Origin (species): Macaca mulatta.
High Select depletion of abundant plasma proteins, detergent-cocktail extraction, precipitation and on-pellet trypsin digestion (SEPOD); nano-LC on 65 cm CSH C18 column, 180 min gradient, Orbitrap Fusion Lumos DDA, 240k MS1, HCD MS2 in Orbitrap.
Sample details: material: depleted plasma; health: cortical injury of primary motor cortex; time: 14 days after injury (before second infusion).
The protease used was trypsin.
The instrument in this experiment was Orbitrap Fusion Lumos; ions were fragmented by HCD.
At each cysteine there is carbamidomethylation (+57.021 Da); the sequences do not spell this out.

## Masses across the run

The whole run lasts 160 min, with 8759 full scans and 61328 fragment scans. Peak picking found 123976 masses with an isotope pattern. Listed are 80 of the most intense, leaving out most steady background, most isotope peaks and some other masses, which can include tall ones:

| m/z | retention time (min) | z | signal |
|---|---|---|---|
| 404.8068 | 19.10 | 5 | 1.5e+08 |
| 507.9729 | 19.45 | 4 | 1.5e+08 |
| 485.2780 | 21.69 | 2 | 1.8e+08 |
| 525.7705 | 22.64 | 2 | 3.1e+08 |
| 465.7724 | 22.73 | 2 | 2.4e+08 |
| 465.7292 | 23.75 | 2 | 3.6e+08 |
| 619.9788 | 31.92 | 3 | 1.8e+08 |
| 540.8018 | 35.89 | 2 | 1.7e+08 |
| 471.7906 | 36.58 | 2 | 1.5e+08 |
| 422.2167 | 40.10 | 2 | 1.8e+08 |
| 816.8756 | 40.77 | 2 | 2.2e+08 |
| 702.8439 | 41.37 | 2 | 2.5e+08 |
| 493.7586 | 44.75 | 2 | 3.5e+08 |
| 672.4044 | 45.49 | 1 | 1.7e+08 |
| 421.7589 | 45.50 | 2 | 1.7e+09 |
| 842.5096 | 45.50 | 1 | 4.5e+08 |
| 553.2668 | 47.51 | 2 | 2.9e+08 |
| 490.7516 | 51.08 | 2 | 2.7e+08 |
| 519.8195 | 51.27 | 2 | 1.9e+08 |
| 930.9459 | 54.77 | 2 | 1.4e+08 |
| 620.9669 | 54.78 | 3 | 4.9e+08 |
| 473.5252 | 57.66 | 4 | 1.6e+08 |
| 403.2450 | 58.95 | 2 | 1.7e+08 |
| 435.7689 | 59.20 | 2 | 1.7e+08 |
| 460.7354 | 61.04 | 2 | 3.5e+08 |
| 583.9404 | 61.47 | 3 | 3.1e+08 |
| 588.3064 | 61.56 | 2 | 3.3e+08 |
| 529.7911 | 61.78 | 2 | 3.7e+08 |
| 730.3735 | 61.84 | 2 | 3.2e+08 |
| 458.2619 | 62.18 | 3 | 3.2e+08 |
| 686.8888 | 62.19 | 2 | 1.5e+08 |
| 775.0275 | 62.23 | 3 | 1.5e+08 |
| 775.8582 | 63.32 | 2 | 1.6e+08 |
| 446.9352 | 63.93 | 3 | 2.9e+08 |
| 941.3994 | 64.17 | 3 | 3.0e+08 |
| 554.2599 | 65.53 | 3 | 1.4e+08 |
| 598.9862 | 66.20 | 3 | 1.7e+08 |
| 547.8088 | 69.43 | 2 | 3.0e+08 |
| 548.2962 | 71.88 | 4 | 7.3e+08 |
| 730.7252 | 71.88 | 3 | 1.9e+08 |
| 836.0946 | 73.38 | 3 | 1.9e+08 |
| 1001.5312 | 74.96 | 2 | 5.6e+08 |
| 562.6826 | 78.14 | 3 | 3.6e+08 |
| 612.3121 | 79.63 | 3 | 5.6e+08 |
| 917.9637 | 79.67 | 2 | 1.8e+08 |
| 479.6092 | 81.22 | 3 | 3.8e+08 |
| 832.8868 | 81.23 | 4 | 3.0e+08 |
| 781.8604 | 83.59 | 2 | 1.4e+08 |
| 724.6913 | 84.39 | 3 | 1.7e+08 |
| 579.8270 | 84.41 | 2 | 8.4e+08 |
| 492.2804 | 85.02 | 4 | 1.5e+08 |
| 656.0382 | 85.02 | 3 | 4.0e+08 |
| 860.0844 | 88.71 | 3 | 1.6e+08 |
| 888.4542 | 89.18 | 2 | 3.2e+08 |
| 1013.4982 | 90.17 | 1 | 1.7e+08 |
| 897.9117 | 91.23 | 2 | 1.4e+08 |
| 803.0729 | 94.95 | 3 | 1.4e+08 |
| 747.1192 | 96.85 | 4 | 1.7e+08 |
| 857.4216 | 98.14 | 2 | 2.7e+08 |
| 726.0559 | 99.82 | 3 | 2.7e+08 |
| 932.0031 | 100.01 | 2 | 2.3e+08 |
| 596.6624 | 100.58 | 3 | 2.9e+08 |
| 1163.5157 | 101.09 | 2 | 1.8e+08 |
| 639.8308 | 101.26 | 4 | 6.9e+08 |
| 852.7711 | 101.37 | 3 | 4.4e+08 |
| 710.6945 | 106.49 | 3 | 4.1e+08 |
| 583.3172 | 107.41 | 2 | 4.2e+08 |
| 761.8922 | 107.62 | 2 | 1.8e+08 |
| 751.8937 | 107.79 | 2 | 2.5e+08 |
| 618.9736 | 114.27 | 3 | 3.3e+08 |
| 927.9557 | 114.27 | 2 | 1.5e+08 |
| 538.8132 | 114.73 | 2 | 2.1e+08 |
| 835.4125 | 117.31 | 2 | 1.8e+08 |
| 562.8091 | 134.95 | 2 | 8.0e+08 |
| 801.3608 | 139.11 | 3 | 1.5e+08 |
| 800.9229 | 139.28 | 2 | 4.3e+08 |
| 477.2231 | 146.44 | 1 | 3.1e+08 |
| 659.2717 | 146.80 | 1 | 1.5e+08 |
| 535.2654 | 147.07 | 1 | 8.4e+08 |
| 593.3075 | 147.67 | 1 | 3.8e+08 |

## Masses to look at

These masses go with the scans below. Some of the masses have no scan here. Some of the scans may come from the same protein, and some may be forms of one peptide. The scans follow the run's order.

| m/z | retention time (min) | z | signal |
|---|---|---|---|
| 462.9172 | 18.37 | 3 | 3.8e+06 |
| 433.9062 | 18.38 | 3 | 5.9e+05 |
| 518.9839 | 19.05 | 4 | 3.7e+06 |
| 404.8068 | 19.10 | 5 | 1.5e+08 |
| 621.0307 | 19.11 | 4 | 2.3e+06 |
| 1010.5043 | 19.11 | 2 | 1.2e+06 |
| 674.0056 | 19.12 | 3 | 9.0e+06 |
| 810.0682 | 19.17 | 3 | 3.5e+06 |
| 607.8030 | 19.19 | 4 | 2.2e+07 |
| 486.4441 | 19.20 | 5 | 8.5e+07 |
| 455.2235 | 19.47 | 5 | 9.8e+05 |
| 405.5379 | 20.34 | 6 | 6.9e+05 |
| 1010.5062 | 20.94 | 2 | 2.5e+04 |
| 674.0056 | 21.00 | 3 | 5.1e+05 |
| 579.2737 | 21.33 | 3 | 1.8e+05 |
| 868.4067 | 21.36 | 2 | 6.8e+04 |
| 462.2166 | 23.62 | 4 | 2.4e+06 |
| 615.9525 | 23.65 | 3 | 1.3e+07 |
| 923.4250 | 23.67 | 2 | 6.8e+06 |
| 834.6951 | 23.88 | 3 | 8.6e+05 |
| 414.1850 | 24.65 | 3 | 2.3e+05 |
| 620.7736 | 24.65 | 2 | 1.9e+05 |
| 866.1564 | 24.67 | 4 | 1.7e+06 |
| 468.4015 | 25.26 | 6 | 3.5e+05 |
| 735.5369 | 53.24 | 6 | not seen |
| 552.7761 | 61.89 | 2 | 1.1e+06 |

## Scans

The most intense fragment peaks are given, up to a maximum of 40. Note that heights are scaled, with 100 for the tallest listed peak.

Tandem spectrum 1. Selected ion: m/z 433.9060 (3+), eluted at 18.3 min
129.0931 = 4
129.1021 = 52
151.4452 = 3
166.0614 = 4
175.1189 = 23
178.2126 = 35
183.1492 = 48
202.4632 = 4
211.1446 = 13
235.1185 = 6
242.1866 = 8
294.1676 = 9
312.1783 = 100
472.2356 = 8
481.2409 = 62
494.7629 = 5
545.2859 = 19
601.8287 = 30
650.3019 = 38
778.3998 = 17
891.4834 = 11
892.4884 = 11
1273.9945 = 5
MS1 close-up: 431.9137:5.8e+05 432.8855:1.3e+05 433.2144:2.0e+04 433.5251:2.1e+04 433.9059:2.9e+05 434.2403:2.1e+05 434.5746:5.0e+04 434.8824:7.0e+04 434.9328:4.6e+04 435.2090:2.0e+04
Match: PLKPHGSRDHR (confidence 99%)
Peak identities:
175.1189,y1
183.1492,a2
211.1446,b2
235.1185,int. PH
242.1866,int. LK
294.1676,y2-H2O
312.1783,y2
472.2356,y8-H2O²⁺
481.2409,y8²⁺
545.2859,y9²⁺
601.8287,y10²⁺
650.3019,int. PHGSRD

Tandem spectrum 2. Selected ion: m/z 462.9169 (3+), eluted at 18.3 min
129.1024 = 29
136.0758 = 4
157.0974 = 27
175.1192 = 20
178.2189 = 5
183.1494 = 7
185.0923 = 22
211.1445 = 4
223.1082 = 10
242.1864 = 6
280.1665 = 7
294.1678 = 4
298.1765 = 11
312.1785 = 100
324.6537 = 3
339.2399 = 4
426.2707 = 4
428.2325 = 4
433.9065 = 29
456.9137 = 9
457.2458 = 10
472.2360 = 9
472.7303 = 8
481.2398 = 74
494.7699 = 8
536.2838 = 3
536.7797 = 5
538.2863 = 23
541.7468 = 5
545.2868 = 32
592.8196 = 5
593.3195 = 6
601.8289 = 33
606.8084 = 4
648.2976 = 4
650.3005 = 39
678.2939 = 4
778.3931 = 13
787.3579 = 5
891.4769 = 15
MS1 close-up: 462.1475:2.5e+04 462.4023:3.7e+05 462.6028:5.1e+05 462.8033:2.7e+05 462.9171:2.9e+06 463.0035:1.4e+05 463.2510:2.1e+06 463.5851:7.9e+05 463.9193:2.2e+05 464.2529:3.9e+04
Relative to scan 1, this peptide measures about 87.03 Da heavier. The two peak together, so the shorter may have broken off the longer in the ion source. The peaks in common include scan 1's y1, y2, y8²⁺, y9²⁺ and y10²⁺. Shifted by that mass: that scan's b2 to 298.1765 (b3 here).
Match: SPLKPHGSRDHR (confidence 90%)
Peak identities:
157.0974,a2
175.1192,y1
183.1494,int. PL-CO
185.0923,b2
211.1445,int. PL
242.1864,int. LK
280.1665,b3-H2O
294.1678,y2-H2O
298.1765,b3
312.1785,y2
339.2399,int. PLK
426.2707,b4
433.9065,y11³⁺
456.9137,parent-H2O³⁺
457.2458,parent-NH3³⁺
472.2360,y8-H2O²⁺
472.7303,y8-NH3²⁺
481.2398,y8²⁺
536.2838,y9-H2O²⁺
536.7797,y9-NH3²⁺
538.2863,b10²⁺
545.2868,y9²⁺
592.8196,y10-H2O²⁺
593.3195,y10-NH3²⁺
601.8289,y10²⁺
650.3005,int. PHGSRD

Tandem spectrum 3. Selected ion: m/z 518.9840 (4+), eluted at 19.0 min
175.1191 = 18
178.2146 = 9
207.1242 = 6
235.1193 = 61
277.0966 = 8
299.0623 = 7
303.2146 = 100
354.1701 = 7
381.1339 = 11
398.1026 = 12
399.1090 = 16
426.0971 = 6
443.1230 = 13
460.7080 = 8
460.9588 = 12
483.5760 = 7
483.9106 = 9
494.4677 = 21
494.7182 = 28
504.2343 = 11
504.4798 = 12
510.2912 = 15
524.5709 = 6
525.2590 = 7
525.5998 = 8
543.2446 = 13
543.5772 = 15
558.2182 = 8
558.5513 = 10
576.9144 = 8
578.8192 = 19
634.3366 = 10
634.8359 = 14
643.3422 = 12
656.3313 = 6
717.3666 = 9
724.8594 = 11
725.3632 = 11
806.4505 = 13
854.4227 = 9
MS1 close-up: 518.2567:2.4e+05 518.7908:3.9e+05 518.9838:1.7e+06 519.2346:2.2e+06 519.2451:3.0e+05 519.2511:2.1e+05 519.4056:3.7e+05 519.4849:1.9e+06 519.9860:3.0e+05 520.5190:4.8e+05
Match: HPHEPHEHGRPPPPDKR and an iron(III) ion in place of three protons (+52.911 Da), position not fixed by the fragments (confidence 40%)
Peak identities:
175.1191,y1
207.1242,a2
235.1193,b2
303.2146,y2
354.1701,b3-H2O
510.2912,y9²⁺
578.8192,y10²⁺
634.3366,y11-H2O²⁺
634.8359,y11-H2O²⁺ M+1
643.3422,y11²⁺
806.4505,y7

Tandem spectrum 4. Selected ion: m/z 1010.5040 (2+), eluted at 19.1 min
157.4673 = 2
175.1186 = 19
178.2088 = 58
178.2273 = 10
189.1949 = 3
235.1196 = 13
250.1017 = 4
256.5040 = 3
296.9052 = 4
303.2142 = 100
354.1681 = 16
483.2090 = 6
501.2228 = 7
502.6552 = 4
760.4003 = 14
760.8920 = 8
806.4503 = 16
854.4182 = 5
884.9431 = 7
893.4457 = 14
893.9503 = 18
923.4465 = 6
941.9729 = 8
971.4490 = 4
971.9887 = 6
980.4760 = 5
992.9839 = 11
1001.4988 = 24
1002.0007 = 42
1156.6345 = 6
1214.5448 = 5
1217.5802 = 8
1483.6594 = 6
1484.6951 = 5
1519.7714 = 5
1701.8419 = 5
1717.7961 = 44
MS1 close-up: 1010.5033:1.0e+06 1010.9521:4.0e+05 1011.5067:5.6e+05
Match: HPHEPHEHGRPPPPDKR (confidence 90%)
Peak identities:
175.1186,y1
235.1196,b2
303.2142,y2
354.1681,b3-H2O
483.2090,b4-H2O
501.2228,b4
760.4003,y13²⁺
806.4503,y7
884.9431,y15-NH3²⁺
893.4457,y15²⁺
893.9503,y15²⁺ M+1
923.4465,b16²⁺
941.9729,y16²⁺
1001.4988,parent-H2O²⁺
1002.0007,parent-NH3²⁺
1156.6345,y10
1214.5448,b10
1519.7714,y13
1717.7961,b15

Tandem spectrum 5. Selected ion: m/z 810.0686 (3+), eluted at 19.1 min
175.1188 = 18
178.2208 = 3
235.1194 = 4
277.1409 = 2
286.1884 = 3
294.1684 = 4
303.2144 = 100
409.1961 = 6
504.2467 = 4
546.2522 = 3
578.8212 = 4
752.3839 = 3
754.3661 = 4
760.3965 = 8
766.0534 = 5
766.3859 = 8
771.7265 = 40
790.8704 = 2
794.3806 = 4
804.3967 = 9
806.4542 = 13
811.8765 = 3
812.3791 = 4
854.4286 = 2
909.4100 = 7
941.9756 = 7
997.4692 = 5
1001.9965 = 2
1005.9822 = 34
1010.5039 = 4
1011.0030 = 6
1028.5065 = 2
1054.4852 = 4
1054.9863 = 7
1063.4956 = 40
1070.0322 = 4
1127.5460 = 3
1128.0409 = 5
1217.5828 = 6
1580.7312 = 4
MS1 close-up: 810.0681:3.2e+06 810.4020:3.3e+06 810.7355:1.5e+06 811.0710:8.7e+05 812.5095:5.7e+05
Compared with scan 4, this peptide measures about 408.19 Da heavier. The peaks in common include that scan's y1, y2, y7, y13²⁺ and y16²⁺. Shifted by that mass, divided by the ion's charge: scan 4's b4 to 909.4100 (b7 here), b16²⁺ to 1127.5460 (b19²⁺ here).
Match: DHRHPHEPHEHGRPPPPDKR (confidence 90%)
Peak identities:
175.1188,y1
235.1194,int. HP
286.1884,y2-NH3
294.1684,int. HR
303.2144,y2
409.1961,b3
504.2467,int. PPPPD
546.2522,b4
578.8212,y10²⁺
760.3965,y13²⁺
771.7265,y19³⁺
804.3967,parent-NH3³⁺
806.4542,y7
811.8765,b13²⁺
812.3791,b13²⁺ M+1
909.4100,b7
941.9756,y16²⁺
997.4692,b17-NH3²⁺
1001.9965,y17-NH3²⁺
1005.9822,b17²⁺
1010.5039,y17²⁺
1011.0030,y17²⁺ M+1
1054.4852,b18-H2O²⁺
1054.9863,b18-NH3²⁺
1063.4956,b18²⁺
1127.5460,b19²⁺
1128.0409,b19²⁺ M+1

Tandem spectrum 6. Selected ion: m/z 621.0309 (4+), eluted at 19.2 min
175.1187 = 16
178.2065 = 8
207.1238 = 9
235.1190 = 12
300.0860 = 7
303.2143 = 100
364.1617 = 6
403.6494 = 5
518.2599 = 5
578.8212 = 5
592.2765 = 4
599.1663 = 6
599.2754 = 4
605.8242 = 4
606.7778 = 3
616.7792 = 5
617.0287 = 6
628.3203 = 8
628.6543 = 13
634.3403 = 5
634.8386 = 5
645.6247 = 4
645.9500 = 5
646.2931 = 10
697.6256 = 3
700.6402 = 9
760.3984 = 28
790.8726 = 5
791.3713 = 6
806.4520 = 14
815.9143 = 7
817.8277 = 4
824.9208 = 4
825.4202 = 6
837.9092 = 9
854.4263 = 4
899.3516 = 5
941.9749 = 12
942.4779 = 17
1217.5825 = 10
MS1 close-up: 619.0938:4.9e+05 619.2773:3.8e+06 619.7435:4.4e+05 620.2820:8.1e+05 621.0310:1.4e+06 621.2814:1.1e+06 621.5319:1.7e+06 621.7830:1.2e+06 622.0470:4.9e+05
Match: DHRHPHEPHEHGRPPPPDKR + an iron(III) ion in place of three protons (+52.911 Da) (site open) (confidence 40%)
Peak identities:
175.1187,y1
207.1238,int. HP-CO
235.1190,int. HP
300.0860,b4²⁺
303.2143,y2
364.1617,int. PHE
578.8212,y10²⁺
599.1663,b4
616.7792,parent-NH3⁴⁺
617.0287,parent-NH3⁴⁺ M+1
628.3203,y16³⁺
628.6543,y16³⁺ M+1
634.3403,y11-H2O²⁺
634.8386,y11-H2O²⁺ M+1
760.3984,y13²⁺
806.4520,y7
815.9143,y14-H2O²⁺
824.9208,y14²⁺
825.4202,y14²⁺ M+1
941.9749,y16²⁺
942.4779,y16²⁺ M+1

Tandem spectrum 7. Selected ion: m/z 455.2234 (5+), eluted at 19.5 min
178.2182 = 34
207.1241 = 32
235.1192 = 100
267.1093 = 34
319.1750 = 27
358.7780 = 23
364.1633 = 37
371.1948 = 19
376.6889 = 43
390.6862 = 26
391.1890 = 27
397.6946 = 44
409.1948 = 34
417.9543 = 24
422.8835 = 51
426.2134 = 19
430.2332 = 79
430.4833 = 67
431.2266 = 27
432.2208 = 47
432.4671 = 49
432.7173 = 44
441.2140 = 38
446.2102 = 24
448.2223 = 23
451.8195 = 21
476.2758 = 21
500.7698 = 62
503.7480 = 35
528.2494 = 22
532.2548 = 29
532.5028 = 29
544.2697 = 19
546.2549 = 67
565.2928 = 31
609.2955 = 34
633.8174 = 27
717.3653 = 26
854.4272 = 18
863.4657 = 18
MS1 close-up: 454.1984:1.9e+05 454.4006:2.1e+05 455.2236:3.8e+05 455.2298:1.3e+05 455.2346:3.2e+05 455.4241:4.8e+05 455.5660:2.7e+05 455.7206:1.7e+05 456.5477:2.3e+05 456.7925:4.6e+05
Compared with scan 5, this peptide measures about 156.10 Da lighter. Shared peaks include scan 5's b3 and b4. Moved by the same mass, divided by the ion's charge: that scan's y10²⁺ to 500.7698 (y9²⁺ here).
Match: DHRHPHEPHEHGRPPPPDK (confidence 90%)
Peak identities:
364.1633,int. PHE
390.6862,b6²⁺
391.1890,b3-H2O
409.1948,b3
422.8835,y11³⁺
431.2266,int. HRH
432.2208,y18⁵⁺
451.8195,parent-NH3⁵⁺
500.7698,y9²⁺
528.2494,b4-H2O
546.2549,b4
565.2928,y10²⁺
633.8174,y11²⁺
863.4657,y8

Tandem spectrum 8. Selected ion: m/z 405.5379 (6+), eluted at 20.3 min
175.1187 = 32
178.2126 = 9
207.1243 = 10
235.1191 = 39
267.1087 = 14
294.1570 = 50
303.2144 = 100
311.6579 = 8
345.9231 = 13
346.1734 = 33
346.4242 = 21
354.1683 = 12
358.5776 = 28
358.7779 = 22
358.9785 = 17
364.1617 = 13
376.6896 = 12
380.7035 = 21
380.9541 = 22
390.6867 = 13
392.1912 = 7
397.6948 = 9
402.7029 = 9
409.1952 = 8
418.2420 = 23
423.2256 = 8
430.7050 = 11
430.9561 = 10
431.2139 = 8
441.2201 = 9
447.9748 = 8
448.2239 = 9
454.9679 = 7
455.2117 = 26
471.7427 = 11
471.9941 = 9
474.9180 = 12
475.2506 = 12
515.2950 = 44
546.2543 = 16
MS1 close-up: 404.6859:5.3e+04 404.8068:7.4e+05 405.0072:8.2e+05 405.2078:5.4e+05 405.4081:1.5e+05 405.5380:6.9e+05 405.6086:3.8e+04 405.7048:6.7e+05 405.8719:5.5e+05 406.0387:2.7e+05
Same neutral mass as scan 5, at another charge. Shared peaks include scan 5's b3, b4, y1 and y2.
Match: DHRHPHEPHEHGRPPPPDKR (confidence 90%)
Peak identities:
175.1187,y1
303.2144,y2
364.1617,int. PHE
390.6867,b6²⁺
402.7029,parent-NH3⁶⁺
409.1952,b3
418.2420,y3
455.2117,b7²⁺
474.9180,y12³⁺
475.2506,y12³⁺ M+1
515.2950,y4
546.2543,b4

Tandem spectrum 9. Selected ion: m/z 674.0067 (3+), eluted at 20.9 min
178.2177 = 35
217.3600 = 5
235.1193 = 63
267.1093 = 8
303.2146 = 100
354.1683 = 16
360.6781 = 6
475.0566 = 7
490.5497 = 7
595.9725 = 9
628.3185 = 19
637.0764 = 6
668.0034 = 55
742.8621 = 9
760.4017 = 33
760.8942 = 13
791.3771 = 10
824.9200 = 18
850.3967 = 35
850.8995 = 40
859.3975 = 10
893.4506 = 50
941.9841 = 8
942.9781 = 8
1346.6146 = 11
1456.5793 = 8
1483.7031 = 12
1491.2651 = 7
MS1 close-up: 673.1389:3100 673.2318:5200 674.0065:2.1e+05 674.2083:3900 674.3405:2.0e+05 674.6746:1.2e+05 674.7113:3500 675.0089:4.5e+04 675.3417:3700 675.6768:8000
Same neutral mass as scan 4, in a different charge state, but 2 min later. The peaks in common include that scan's b2, y2, y13²⁺, y15²⁺ and y16²⁺.
Match: HPHEPHEHGRPPPPDKR (confidence 90%)
Peak identities:
235.1193,b2
267.1093,int. HE
303.2146,y2
354.1683,b3-H2O
595.9725,y15³⁺
628.3185,y16³⁺
668.0034,parent-H2O³⁺
760.4017,y13²⁺
824.9200,y14²⁺
850.3967,b15-H2O²⁺
850.8995,b15-H2O²⁺ M+1
859.3975,b15²⁺
893.4506,y15²⁺
941.9841,y16²⁺

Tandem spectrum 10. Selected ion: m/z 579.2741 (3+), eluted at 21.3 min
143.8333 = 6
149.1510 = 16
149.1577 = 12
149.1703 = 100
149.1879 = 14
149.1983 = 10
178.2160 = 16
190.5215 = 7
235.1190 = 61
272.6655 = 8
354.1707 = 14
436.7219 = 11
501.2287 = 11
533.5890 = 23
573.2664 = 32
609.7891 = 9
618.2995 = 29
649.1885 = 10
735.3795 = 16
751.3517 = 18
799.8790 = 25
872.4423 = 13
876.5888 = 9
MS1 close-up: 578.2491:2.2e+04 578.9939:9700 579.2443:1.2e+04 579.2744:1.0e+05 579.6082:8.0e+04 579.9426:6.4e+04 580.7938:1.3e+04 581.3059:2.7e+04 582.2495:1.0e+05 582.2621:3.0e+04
Against scan 4, this peptide measures about 284.19 Da lighter. Shared peaks include that scan's b2. Moved by the same mass, divided by the ion's charge: that scan's y10 to 872.4423 (y8 here), y13²⁺ to 618.2995 (y11²⁺ here), y15²⁺ to 751.3517 (y13²⁺ here), y16²⁺ to 799.8790 (y14²⁺ here).
Match: HPHEPHEHGRPPPPD (confidence 90%)
Peak identities:
235.1190,b2
354.1707,b3-H2O
436.7219,y8²⁺
533.5890,y14³⁺
573.2664,parent-H2O³⁺
609.7891,y11-NH3²⁺
618.2995,y11²⁺
735.3795,y7
751.3517,y13²⁺
799.8790,y14²⁺
872.4423,y8

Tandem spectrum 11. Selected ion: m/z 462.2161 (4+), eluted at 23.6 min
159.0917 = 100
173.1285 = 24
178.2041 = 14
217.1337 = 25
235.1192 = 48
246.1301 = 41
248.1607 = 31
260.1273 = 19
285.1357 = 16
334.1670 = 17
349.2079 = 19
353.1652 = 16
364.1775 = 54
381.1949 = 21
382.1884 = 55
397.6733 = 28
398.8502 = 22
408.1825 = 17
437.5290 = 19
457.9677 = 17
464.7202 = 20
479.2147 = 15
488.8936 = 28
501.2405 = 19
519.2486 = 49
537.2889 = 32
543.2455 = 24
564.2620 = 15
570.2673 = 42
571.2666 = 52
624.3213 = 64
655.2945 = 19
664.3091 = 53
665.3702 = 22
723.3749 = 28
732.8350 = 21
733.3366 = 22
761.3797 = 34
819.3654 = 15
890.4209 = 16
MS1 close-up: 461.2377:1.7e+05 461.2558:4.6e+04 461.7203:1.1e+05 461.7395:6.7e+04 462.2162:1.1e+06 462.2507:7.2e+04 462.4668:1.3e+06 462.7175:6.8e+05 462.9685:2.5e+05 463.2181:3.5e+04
Match: HPFHWGGHEHSSTTTK (confidence 99%)
Peak identities:
159.0917,imm W
235.1192,b2
248.1607,y2
260.1273,b4²⁺
285.1357,int. FH
349.2079,y3
353.1652,b5²⁺
364.1775,b3-H2O
381.1949,y7²⁺
382.1884,b3
408.1825,b10³⁺
488.8936,y13³⁺
501.2405,b4-H2O
519.2486,b4
537.2889,y5
543.2455,b9²⁺
570.2673,y15³⁺
571.2666,y11²⁺
624.3213,y6
664.3091,y12²⁺
732.8350,y13²⁺
733.3366,y13²⁺ M+1
761.3797,y7
819.3654,b7
890.4209,y8

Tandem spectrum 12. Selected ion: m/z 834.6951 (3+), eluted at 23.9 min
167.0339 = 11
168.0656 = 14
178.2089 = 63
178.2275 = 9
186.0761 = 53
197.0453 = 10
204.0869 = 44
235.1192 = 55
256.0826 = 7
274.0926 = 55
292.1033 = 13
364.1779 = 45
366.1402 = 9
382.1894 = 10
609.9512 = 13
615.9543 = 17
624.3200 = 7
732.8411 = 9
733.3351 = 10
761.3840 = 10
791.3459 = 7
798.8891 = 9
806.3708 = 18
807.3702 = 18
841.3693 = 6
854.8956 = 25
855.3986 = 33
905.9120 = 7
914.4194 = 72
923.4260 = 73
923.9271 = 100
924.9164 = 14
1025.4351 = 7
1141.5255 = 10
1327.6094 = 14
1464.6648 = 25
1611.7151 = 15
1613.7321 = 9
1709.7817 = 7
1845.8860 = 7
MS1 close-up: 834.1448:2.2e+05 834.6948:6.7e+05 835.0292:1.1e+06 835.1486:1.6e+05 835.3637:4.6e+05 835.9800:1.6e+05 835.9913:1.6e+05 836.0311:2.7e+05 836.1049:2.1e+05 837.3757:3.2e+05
Match: HPFHWGGHEHSSTTTK, carrying O-linked sugar of composition HexNAc1Hex1NeuAc1 (+656.228 Da) at an undetermined site (confidence 90%)
Peak identities:
168.0656,ox HexNAc-2H2O
186.0761,ox HexNAc-H2O
204.0869,ox HexNAc
235.1192,b2
274.0926,ox NeuAc-H2O
292.1033,ox NeuAc
364.1779,b3-H2O
366.1402,ox HexHexNAc
382.1894,b3
615.9543,Y0³⁺
624.3200,y6
732.8411,y13²⁺
761.3840,y7
806.3708,y14²⁺
841.3693,b15-H2O²⁺
854.8956,y15²⁺
855.3986,y15²⁺ M+1
923.4260,Y0²⁺
923.9271,Y0²⁺ M+1
1141.5255,y11
1327.6094,y12
1464.6648,y13
1611.7151,y14

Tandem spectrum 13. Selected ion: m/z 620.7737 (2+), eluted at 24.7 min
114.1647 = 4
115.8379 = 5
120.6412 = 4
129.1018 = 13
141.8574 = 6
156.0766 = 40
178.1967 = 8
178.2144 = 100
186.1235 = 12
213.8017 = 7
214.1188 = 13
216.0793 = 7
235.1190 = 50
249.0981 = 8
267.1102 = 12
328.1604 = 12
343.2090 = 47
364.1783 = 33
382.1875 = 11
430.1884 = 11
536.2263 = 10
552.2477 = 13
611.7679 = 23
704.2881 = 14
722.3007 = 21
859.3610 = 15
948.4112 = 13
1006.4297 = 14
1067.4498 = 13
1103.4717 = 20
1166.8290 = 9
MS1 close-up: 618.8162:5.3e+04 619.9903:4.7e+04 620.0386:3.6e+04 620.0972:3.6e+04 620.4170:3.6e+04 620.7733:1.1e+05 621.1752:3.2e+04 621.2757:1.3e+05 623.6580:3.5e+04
Relative to scan 11, this peptide measures about 605.30 Da lighter. Shared peaks include scan 11's b2 and b3. Shifted by that mass, divided by the ion's charge: scan 11's y7 to 156.0766 (y1 here), y13²⁺ to 430.1884 (y7²⁺ here).
Match: HPFHWGGHEH (confidence 99%)
Peak identities:
156.0766,y1
235.1190,b2
267.1102,y2-H2O
364.1783,b3-H2O
382.1875,b3
430.1884,y7²⁺
536.2263,y5
552.2477,y9²⁺
611.7679,parent-H2O²⁺
704.2881,y6-H2O
722.3007,y6
859.3610,y7
1006.4297,y8
1067.4498,b9-H2O
1103.4717,y9

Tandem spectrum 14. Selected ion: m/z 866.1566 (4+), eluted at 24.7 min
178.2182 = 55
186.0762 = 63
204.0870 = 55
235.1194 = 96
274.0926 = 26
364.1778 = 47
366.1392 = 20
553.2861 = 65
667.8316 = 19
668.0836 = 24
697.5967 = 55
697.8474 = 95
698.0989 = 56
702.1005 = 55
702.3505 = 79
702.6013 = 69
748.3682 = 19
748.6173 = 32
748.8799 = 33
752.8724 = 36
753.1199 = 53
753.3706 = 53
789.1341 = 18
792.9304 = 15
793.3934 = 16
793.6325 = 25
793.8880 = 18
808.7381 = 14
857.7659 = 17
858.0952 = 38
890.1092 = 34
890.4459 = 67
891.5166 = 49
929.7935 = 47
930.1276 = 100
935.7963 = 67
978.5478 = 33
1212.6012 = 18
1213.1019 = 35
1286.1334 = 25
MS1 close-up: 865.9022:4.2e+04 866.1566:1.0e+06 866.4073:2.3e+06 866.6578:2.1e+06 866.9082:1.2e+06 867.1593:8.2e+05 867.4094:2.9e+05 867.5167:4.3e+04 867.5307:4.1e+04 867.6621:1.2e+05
Match: no peptide assigned

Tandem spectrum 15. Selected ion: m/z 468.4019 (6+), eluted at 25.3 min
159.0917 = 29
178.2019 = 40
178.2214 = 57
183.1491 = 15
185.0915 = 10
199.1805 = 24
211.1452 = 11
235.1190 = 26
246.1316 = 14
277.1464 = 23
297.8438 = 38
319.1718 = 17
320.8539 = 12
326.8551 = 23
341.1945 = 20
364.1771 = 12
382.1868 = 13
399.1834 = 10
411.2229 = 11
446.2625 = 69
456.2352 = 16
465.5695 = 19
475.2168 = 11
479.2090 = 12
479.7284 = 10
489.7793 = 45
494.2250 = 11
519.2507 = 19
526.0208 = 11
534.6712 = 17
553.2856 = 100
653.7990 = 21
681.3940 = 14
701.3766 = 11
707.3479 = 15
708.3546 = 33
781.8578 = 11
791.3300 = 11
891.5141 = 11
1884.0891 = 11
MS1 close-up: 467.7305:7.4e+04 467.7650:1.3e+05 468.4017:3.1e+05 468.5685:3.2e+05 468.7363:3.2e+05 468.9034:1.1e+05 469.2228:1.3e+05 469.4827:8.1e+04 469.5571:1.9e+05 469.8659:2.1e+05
Against scan 11, the neutral mass is about 959.53 Da heavier. The peaks in common include scan 11's b2, b3 and b4.
Match: HPFHWGGHEHSSTTTKSPLKPHGSR (confidence 90%)
Peak identities:
159.0917,imm W
183.1491,int. PL-CO
185.0915,int. SP
211.1452,int. PL
235.1190,b2
277.1464,y5²⁺
297.8438,y8³⁺
319.1718,y3
326.8551,y9³⁺
341.1945,y6²⁺
364.1771,b3-H2O
382.1868,b3
446.2625,y8²⁺
456.2352,y4
465.5695,parent-NH3⁶⁺
489.7793,y9²⁺
519.2507,b4
553.2856,y5
891.5141,y8

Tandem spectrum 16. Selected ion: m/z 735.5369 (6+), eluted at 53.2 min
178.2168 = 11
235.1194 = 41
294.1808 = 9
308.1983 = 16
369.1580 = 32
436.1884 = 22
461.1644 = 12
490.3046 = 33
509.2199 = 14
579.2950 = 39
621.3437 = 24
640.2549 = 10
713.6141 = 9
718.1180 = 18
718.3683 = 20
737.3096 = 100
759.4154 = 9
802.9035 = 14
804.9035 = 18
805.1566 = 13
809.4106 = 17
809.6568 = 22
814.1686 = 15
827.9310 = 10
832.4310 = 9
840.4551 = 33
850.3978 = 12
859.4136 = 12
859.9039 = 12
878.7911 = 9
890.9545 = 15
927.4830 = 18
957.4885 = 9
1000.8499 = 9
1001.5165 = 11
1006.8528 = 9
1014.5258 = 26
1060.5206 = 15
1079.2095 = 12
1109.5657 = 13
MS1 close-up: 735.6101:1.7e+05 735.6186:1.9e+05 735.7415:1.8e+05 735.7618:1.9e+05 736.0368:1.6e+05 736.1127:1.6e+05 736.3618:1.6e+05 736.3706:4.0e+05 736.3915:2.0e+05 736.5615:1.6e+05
Match: HPHEPHEHGRPPPPDKRDHLHGPPLPQGTPPLLPMSCSR (confidence 90%)
Peak identities:
235.1194,b2
308.1983,int. PPL
369.1580,y6²⁺
509.2199,y4
579.2950,y10²⁺
640.2549,y5
737.3096,y6
850.3978,y7
1000.8499,y27³⁺
1060.5206,y9

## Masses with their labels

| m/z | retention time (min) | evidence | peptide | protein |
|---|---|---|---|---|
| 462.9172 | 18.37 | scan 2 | SPLKPHGSRDHR | Histidine-rich glycoprotein (G7MJ28) |
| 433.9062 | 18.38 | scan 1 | PLKPHGSRDHR | Histidine-rich glycoprotein (G7MJ28) |
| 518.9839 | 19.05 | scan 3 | HPHEPHEHGRPPPPDKR and an iron(III) ion in place of three protons (+52.911 Da), position not fixed by the fragments (only a guess) | Histidine-rich glycoprotein (G7MJ28), if the peptide is right |
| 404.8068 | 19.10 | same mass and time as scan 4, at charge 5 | HPHEPHEHGRPPPPDKR | Histidine-rich glycoprotein (G7MJ28) |
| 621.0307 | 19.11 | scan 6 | DHRHPHEPHEHGRPPPPDKR and an iron(III) ion in place of three protons (+52.911 Da), position not fixed by the fragments (only a guess) | Histidine-rich glycoprotein (G7MJ28), if the peptide is right |
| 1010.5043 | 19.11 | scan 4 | HPHEPHEHGRPPPPDKR | Histidine-rich glycoprotein (G7MJ28) |
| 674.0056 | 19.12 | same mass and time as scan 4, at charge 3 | HPHEPHEHGRPPPPDKR | Histidine-rich glycoprotein (G7MJ28) |
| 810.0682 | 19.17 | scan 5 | DHRHPHEPHEHGRPPPPDKR | Histidine-rich glycoprotein (G7MJ28) |
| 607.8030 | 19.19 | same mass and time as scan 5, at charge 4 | DHRHPHEPHEHGRPPPPDKR | Histidine-rich glycoprotein (G7MJ28) |
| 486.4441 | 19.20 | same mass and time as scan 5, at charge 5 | DHRHPHEPHEHGRPPPPDKR | Histidine-rich glycoprotein (G7MJ28) |
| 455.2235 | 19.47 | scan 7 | DHRHPHEPHEHGRPPPPDK | Histidine-rich glycoprotein (G7MJ28) |
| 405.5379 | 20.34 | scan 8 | DHRHPHEPHEHGRPPPPDKR | Histidine-rich glycoprotein (G7MJ28) |
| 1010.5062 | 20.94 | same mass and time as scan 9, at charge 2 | HPHEPHEHGRPPPPDKR | Histidine-rich glycoprotein (G7MJ28) |
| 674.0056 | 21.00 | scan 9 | HPHEPHEHGRPPPPDKR | Histidine-rich glycoprotein (G7MJ28) |
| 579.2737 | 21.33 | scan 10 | HPHEPHEHGRPPPPD | Histidine-rich glycoprotein (G7MJ28) |
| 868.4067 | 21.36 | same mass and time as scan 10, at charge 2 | HPHEPHEHGRPPPPD | Histidine-rich glycoprotein (G7MJ28) |
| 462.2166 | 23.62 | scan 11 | HPFHWGGHEHSSTTTK | Histidine-rich glycoprotein (G7MJ28) |
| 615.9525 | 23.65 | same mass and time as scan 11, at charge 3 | HPFHWGGHEHSSTTTK | Histidine-rich glycoprotein (G7MJ28) |
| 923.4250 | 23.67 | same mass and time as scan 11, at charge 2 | HPFHWGGHEHSSTTTK | Histidine-rich glycoprotein (G7MJ28) |
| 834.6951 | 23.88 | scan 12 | HPFHWGGHEHSSTTTK plus O-linked sugar of composition HexNAc1Hex1NeuAc1 (+656.228 Da), site not determined | Histidine-rich glycoprotein (G7MJ28) |
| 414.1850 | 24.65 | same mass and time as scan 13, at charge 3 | HPFHWGGHEH | Histidine-rich glycoprotein (G7MJ28) |
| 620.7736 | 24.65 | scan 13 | HPFHWGGHEH | Histidine-rich glycoprotein (G7MJ28) |
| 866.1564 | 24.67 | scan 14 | unknown | - |
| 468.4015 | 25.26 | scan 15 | HPFHWGGHEHSSTTTKSPLKPHGSR | Histidine-rich glycoprotein (G7MJ28) |
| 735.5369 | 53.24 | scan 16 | HPHEPHEHGRPPPPDKRDHLHGPPLPQGTPPLLPMSCSR | Histidine-rich glycoprotein (G7MJ28) |
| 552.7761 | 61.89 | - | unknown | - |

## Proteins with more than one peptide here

- Scans 1, 2, 4, 5, 7, 8, 9, 10, 11, 12, 13, 15 and 16: 10 peptides of Histidine-rich glycoprotein (EGK_11809, G7MJ28). These scans cover residues 261-327 of its 520 residues. Scans 3 and 6 may belong here too.